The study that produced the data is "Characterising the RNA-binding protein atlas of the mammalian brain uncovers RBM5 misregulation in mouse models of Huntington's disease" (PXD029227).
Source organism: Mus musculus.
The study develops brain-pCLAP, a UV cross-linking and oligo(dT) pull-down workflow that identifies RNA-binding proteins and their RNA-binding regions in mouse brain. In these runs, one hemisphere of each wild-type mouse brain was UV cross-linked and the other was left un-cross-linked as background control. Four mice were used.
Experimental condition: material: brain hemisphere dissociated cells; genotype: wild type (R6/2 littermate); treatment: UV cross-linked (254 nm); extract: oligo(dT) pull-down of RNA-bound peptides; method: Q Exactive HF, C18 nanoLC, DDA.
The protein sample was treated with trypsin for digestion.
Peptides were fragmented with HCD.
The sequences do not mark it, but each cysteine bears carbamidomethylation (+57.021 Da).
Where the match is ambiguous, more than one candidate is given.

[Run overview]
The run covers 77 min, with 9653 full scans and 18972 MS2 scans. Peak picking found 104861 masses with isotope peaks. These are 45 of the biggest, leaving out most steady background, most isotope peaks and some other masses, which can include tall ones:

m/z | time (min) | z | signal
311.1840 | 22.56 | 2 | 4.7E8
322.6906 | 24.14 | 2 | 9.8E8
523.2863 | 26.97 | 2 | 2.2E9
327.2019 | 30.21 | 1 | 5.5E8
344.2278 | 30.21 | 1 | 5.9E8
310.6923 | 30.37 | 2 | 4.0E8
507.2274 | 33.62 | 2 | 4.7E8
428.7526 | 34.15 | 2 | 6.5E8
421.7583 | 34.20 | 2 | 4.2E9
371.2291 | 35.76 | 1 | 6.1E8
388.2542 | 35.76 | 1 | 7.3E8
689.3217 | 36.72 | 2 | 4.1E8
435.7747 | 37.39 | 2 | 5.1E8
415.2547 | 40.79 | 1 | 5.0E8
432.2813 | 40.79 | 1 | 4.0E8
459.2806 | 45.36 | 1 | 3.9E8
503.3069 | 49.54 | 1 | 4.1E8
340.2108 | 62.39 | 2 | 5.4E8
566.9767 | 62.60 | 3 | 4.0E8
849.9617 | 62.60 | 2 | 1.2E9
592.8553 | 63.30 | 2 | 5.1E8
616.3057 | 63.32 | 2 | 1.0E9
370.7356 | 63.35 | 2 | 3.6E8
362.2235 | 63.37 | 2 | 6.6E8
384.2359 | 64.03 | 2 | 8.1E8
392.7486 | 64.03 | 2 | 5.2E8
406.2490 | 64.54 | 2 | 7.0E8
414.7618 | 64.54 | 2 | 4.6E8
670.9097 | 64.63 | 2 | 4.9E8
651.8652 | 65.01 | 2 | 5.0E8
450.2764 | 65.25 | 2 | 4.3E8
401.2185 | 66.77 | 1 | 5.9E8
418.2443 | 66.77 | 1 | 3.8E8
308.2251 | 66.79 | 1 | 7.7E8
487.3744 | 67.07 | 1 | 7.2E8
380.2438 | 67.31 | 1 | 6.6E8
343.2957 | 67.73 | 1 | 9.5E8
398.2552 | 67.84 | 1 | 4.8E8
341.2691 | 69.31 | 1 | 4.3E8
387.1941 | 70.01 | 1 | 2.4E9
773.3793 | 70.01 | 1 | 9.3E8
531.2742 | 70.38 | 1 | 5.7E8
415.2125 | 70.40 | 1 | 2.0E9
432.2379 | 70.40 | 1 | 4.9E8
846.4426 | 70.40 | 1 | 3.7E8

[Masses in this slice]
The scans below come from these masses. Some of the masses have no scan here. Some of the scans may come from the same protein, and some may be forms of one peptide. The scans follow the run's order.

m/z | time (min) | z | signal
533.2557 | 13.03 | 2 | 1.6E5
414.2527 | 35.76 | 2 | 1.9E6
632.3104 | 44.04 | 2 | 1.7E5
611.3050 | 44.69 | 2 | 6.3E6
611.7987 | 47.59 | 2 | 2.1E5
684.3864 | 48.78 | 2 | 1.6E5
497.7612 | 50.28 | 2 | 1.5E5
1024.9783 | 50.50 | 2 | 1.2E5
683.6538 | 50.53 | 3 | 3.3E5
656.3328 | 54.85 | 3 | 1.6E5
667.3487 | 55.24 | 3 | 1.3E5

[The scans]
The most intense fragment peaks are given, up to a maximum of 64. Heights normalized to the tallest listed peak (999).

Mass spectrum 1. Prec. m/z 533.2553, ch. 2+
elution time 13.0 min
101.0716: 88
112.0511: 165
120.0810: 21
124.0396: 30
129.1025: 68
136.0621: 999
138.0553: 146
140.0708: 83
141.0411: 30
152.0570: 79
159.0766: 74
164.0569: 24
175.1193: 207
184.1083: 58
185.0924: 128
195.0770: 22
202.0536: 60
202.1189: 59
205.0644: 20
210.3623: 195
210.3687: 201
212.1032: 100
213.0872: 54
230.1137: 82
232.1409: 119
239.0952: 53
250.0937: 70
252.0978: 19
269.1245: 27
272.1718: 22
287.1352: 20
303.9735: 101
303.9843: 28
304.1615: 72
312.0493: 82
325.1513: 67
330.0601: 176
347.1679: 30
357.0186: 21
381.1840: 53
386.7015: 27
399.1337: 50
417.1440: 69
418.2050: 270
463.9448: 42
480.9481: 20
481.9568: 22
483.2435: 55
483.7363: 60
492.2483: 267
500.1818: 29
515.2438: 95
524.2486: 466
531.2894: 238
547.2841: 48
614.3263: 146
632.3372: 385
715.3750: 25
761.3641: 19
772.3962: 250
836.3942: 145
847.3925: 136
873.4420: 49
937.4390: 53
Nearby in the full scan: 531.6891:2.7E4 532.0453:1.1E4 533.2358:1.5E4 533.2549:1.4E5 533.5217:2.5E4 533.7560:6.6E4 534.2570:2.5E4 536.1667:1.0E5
Best hit: QTGM[Oxidation]TLNER
Chance of being right: 0.99
Competing matches: -
Source protein: UAP56-interacting factor (Fyttd1, Q91Z49)
Ion assignments: 175.1193 is y1 +R | 304.1615 is y2 +E | 418.2050 is y3 +N | 531.2894 is y4 +L | 632.3372 is y5 +T | 836.3942 is y7 +GM[Oxidation] | 937.4390 is y8 +T | 230.1137 is b2 +QT | 287.1352 is b3 +G | 614.3263 is y5-18 | 715.3750 is y6-64 | 761.3641 is y6-18 | 381.1840 is y6-18^2+ | 772.3962 is y7-64 | 873.4420 is y8-64 | 212.1032 is b2-18 | 213.0872 is b2-17 | 269.1245 is b3-18 | 417.1440 is b4-17 | 101.0716 is a1 | 202.1189 is a2 | 524.2486 is parent-18^2+

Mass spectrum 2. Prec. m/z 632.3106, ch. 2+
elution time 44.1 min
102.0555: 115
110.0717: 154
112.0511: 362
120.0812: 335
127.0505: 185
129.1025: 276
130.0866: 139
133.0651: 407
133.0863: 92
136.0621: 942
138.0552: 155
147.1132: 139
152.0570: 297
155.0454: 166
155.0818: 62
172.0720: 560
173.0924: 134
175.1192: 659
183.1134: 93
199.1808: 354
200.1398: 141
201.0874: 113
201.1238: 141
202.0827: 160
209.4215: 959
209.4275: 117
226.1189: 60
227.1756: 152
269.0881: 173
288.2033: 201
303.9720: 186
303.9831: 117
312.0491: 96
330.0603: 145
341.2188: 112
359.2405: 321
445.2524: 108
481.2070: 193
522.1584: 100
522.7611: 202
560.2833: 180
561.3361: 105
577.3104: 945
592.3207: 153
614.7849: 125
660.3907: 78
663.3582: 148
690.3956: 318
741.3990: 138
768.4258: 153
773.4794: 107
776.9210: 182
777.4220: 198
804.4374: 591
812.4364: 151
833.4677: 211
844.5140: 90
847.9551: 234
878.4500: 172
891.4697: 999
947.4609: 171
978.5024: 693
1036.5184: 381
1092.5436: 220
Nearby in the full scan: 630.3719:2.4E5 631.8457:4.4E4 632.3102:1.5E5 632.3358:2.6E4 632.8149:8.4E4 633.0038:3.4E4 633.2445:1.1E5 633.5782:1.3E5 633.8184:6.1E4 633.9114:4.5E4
Best hit: GNNSSNIW[Dioxidation]ALR
Chance of being right: 0.90
Competing matches: -
Source protein: Beta-adducin (Add2, Q9QYB8)
Ion assignments: 175.1192 is y1 +R | 288.2033 is y2 +L | 359.2405 is y3 +A | 577.3104 is y4 +W[Dioxidation] | 690.3956 is y5 +I | 804.4374 is y6 +N | 891.4697 is y7 +S | 978.5024 is y8 +S | 1092.5436 is y9 +N | 172.0720 is b2 +GN | 560.2833 is y4-17 | 155.0454 is b2-17 | 269.0881 is b3-17

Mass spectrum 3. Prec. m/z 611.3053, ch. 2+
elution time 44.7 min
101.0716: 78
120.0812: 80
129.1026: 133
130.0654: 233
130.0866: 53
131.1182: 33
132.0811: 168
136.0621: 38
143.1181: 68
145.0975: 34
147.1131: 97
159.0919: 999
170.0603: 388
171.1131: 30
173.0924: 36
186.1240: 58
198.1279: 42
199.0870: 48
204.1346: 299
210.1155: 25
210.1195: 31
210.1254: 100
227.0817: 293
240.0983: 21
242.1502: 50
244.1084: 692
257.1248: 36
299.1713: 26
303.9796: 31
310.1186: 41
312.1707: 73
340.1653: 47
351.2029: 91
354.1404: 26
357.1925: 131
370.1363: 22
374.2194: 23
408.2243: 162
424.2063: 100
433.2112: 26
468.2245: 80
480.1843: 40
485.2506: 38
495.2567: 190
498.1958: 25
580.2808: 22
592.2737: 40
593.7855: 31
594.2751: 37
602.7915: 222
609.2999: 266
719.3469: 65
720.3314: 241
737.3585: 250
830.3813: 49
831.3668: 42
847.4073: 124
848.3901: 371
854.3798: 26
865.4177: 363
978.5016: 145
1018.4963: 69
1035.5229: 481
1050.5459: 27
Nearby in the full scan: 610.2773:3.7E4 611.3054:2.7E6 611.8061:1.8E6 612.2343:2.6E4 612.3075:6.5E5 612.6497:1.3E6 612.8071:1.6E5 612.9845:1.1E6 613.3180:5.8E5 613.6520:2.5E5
Best hit: WGIQQNSGFGK
Chance of being right: 0.99
Competing matches: -
Source protein: UAP56-interacting factor (Fyttd1, Q91Z49)
Ion assignments: 147.1131 is y1 +K | 204.1346 is y2 +G | 351.2029 is y3 +F | 408.2243 is y4 +G | 495.2567 is y5 +S | 609.2999 is y6 +N | 737.3585 is y7 +Q | 865.4177 is y8 +Q | 433.2112 is y8^2+ | 978.5016 is y9 +I | 1035.5229 is y10 +G | 244.1084 is b2 +WG | 357.1925 is b3 +I | 485.2506 is b4 +Q | 129.1026 is y1-18 | 130.0866 is y1-17 | 186.1240 is y2-18 | 592.2737 is y6-17 | 719.3469 is y7-18 | 720.3314 is y7-17 | 847.4073 is y8-18 | 848.3901 is y8-17 | 424.2063 is y8-18^2+ | 1018.4963 is y10-17 | 468.2245 is b4-17 | 854.3798 is b8-17 | 602.7915 is parent-17^2+ | 143.1181 is int(GI-28) | 171.1131 is int(GI) | 242.1502 is int(IQ) | 257.1248 is int(QQ) | 299.1713 is int(GIQ) | 101.0716 is imm Q | 120.0812 is imm F | 159.0919 is imm W

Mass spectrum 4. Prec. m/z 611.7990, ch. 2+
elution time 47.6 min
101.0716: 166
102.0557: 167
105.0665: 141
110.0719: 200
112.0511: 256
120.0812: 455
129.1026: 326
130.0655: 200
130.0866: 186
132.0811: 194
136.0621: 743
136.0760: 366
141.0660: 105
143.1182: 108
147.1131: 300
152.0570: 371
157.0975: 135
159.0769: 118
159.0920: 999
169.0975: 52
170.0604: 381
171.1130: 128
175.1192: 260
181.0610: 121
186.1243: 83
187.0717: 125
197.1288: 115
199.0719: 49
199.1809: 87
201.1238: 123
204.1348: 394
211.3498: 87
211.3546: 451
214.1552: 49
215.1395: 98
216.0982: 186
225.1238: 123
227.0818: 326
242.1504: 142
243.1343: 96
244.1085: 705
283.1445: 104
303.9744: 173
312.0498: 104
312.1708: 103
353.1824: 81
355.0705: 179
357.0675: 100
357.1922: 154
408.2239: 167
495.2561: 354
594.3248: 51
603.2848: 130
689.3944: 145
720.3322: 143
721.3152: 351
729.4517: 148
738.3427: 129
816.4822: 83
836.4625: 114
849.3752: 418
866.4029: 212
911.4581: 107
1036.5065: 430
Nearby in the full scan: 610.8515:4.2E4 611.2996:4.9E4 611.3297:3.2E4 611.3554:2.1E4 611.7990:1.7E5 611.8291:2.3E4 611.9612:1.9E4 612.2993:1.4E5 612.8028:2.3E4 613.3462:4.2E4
Compared with scan 3, the neutral mass is about 0.99 Da heavier. The peaks in common include scan 3's b2, b3, y1, y2, y4 and y5. Moved by the same mass: scan 3's y7 to 738.3427, y8 to 866.4029, y10 to 1036.5065.
Best hit: WGIQQN[Deamidated]SGFGK
Chance of being right: 0.95
Competing matches: -
Source protein: UAP56-interacting factor (Fyttd1, Q91Z49)
Ion assignments: 147.1131 is y1 +K | 204.1348 is y2 +G | 408.2239 is y4 +GF | 495.2561 is y5 +S | 738.3427 is y7 +QN[Deamidated] | 866.4029 is y8 +Q | 1036.5065 is y10 +GI | 244.1085 is b2 +WG | 357.1922 is b3 +I | 129.1026 is y1-18 | 130.0866 is y1-17 | 186.1243 is y2-18 | 720.3322 is y7-18 | 721.3152 is y7-17 | 849.3752 is y8-17 | 603.2848 is parent-17^2+ | 143.1182 is int(GI-28) | 171.1130 is int(GI) | 214.1552 is int(IQ-28) | 242.1504 is int(IQ) | 101.0716 is imm Q | 120.0812 is imm F | 159.0920 is imm W

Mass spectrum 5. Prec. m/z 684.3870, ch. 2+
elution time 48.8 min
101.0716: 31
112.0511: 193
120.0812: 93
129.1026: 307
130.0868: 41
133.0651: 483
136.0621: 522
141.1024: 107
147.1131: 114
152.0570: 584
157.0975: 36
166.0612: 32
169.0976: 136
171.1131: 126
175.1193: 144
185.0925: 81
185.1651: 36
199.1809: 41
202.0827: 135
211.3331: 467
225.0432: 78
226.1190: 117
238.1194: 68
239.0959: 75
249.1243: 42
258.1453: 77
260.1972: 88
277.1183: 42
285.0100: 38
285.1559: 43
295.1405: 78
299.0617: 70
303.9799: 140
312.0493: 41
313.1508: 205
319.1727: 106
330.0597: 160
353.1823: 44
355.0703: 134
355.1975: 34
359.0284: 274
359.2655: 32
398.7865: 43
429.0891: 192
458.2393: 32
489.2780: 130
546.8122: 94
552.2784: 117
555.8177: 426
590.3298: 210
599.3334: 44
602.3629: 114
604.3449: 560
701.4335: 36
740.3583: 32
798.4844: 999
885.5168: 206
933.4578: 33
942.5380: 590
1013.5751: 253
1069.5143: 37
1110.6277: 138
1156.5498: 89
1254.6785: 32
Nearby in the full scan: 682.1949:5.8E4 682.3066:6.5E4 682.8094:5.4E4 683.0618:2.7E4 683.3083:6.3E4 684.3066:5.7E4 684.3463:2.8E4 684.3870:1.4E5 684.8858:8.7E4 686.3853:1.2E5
Best hit: LGSPAGSPVLGISGR
Chance of being right: 0.99
Competing matches: -
Source protein: Diacylglycerol kinase theta (Dgkq, Q6P5E8)
Ion assignments: 175.1193 is y1 +R | 319.1727 is y3 +SG | 489.2780 is y5 +GI | 602.3629 is y6 +L | 701.4335 is y7 +V | 798.4844 is y8 +P | 885.5168 is y9 +S | 942.5380 is y10 +G | 1013.5751 is y11 +A | 1110.6277 is y12 +P | 555.8177 is y12^2+ | 599.3334 is y13^2+ +S | 1254.6785 is y14 +G | 171.1131 is b2 +LG | 258.1453 is b3 +S | 355.1975 is b4 +P | 546.8122 is y12-18^2+ | 590.3298 is y13-18^2+ | 552.2784 is b7-18 | 226.1190 is int(PAG) | 313.1508 is int(GSPA)

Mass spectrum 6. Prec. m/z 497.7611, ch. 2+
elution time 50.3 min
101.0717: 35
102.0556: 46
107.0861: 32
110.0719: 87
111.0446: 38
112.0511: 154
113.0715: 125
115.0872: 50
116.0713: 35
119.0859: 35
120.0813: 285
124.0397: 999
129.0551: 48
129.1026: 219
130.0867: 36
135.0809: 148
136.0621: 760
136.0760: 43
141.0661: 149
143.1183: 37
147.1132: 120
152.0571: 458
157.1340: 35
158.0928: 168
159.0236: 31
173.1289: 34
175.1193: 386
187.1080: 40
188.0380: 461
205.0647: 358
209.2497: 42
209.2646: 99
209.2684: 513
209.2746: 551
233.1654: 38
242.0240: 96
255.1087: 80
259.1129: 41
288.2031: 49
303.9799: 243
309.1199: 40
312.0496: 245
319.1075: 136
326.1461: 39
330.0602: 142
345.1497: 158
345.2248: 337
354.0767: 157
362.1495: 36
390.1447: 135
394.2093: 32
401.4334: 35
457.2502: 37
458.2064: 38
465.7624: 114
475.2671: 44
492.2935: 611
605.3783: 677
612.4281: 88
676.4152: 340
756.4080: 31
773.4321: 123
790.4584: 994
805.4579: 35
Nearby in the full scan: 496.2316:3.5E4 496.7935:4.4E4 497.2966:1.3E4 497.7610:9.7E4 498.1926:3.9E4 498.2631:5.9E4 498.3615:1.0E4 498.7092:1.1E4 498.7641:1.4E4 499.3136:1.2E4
Best hit: GM[Oxidation]NALFGLR
Chance of being right: 0.99
Competing matches: -
Source protein: C2 domain-containing protein 5 (C2cd5, Q7TPS5)
Ion assignments: 175.1193 is y1 +R | 288.2031 is y2 +L | 345.2248 is y3 +G | 492.2935 is y4 +F | 605.3783 is y5 +L | 676.4152 is y6 +A | 790.4584 is y7 +N | 205.0647 is b2 +GM[Oxidation] | 319.1075 is b3 +N | 390.1447 is b4 +A | 158.0928 is y1-17 | 475.2671 is y4-17 | 773.4321 is y7-17 | 141.0661 is b2-64 | 255.1087 is b3-64 | 326.1461 is b4-64 | 756.4080 is b8-64 | 362.1495 is a4 | 465.7624 is parent-64^2+ | 120.0813 is imm F

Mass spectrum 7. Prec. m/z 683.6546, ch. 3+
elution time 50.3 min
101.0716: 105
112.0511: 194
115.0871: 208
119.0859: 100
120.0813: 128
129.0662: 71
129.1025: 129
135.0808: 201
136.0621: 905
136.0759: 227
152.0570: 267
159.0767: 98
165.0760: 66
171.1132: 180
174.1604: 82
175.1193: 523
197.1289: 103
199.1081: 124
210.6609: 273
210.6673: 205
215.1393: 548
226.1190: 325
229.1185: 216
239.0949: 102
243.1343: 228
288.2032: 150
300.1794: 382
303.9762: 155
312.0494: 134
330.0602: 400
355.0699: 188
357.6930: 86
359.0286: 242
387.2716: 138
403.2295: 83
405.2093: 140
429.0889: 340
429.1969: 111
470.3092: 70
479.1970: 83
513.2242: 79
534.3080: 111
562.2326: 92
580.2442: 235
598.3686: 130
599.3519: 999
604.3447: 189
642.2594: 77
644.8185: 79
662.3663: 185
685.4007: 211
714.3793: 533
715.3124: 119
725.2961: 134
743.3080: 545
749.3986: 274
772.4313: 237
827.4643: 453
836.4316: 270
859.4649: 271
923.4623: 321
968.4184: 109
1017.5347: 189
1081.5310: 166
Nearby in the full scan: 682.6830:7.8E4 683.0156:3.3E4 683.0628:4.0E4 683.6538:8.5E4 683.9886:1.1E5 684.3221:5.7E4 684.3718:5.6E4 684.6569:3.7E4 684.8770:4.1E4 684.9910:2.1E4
Best hit: TPSFM[Oxidation]YPQGTSSSQM[Oxidation]VLR
Chance of being right: 0.99
Competing matches: -
Source protein: Neurofascin (Nfasc, Q810U3)
Ion assignments: 175.1193 is y1 +R | 288.2032 is y2 +L | 387.2716 is y3 +V | 534.3080 is y4 +M[Oxidation] | 662.3663 is y5 +Q | 749.3986 is y6 +S | 836.4316 is y7 +S | 923.4623 is y8 +S | 1081.5310 is y10 +GT | 199.1081 is b2 +TP | 580.2442 is b5 +SFM[Oxidation] | 743.3080 is b6 +Y | 968.4184 is b8 +PQ | 470.3092 is y4-64 | 598.3686 is y5-64 | 685.4007 is y6-64 | 772.4313 is y7-64 | 859.4649 is y8-64 | 1017.5347 is y10-64 | 644.8185 is y12-18^2+ | 562.2326 is b5-18 | 725.2961 is b6-18 | 171.1132 is a2 | 715.3124 is a6 | 479.1970 is int(PSFM[Oxidation]) | 642.2594 is int(PSFM[Oxidation]Y) | 101.0716 is imm Q | 120.0813 is imm F | 136.0759 is imm Y

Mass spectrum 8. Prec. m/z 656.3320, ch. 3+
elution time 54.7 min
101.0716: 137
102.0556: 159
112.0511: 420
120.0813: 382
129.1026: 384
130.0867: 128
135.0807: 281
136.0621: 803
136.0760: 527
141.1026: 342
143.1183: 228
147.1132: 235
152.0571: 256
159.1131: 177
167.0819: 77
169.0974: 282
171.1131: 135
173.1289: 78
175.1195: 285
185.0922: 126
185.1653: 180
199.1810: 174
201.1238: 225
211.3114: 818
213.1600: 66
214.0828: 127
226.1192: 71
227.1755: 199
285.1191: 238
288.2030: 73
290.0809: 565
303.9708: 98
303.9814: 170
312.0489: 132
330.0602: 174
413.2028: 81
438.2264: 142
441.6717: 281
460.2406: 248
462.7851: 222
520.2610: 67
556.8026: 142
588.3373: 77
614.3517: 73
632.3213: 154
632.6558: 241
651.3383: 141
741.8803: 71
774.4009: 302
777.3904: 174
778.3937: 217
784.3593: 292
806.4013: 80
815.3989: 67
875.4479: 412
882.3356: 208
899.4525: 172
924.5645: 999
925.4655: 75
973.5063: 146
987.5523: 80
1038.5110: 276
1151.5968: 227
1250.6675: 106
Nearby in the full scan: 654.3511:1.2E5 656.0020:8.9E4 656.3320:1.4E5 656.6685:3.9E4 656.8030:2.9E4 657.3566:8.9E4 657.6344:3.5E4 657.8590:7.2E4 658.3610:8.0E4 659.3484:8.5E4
Best hit: unknown

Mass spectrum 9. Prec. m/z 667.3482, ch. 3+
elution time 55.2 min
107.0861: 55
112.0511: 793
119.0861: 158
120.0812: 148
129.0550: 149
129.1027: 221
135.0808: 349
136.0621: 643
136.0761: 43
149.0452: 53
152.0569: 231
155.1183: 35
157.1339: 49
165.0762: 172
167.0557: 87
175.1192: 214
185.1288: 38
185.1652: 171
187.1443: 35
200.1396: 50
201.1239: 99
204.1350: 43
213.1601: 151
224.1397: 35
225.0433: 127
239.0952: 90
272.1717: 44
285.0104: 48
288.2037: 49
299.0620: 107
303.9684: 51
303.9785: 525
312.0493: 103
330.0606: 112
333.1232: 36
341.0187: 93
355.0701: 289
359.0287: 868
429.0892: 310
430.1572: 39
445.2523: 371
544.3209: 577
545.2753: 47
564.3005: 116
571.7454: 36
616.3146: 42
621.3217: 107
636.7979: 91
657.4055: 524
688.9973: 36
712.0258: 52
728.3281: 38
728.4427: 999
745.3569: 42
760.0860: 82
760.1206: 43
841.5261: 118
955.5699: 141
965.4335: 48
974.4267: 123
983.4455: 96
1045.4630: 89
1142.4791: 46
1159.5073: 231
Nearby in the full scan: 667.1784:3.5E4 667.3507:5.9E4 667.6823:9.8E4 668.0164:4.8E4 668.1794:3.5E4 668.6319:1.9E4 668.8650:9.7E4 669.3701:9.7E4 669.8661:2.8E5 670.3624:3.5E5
Best hit: VLNM[Oxidation]AAENDANIAIVGNVR
Chance of being right: 0.99
Competing matches: -
Source protein: Neurexin-1 (Nrxn1, Q9CS84)
Ion assignments: 175.1192 is y1 +R | 445.2523 is y4 +GNV | 544.3209 is y5 +V | 657.4055 is y6 +I | 728.4427 is y7 +A | 841.5261 is y8 +I | 955.5699 is y9 +N | 213.1601 is b2 +VL | 545.2753 is b5 +NM[Oxidation]A | 616.3146 is b6 +A | 745.3569 is b7 +E | 974.4267 is b9 +ND | 1045.4630 is b10 +A | 1159.5073 is b11 +N | 728.3281 is b7-17 | 1142.4791 is b11-17 | 185.1652 is a2 | 333.1232 is int(NM[Oxidation]A) | 430.1572 is int(AEND)

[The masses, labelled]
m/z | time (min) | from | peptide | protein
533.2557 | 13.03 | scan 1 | QTGM[Oxidation]TLNER | Fyttd1
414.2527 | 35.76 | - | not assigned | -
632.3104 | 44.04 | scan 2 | GNNSSNIW[Dioxidation]ALR | Add2
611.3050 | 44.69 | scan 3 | WGIQQNSGFGK | Fyttd1
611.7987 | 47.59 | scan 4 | WGIQQN[Deamidated]SGFGK | Fyttd1
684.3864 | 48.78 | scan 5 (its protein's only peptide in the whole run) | LGSPAGSPVLGISGR | Dgkq (rests on one peptide)
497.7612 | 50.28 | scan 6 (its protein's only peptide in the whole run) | GM[Oxidation]NALFGLR | C2cd5 (rests on one peptide)
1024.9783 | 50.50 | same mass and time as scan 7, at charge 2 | TPSFM[Oxidation]YPQGTSSSQM[Oxidation]VLR | Nfasc
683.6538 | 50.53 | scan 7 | TPSFM[Oxidation]YPQGTSSSQM[Oxidation]VLR | Nfasc
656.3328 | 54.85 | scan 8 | not assigned | -
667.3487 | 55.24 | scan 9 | VLNM[Oxidation]AAENDANIAIVGNVR | Nrxn1

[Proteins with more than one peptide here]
- Scans 1, 3 and 4: 2 peptides of UAP56-interacting factor (Fyttd1, Q91Z49). These scans cover residues 71-81 and 285-293 of its 317 residues.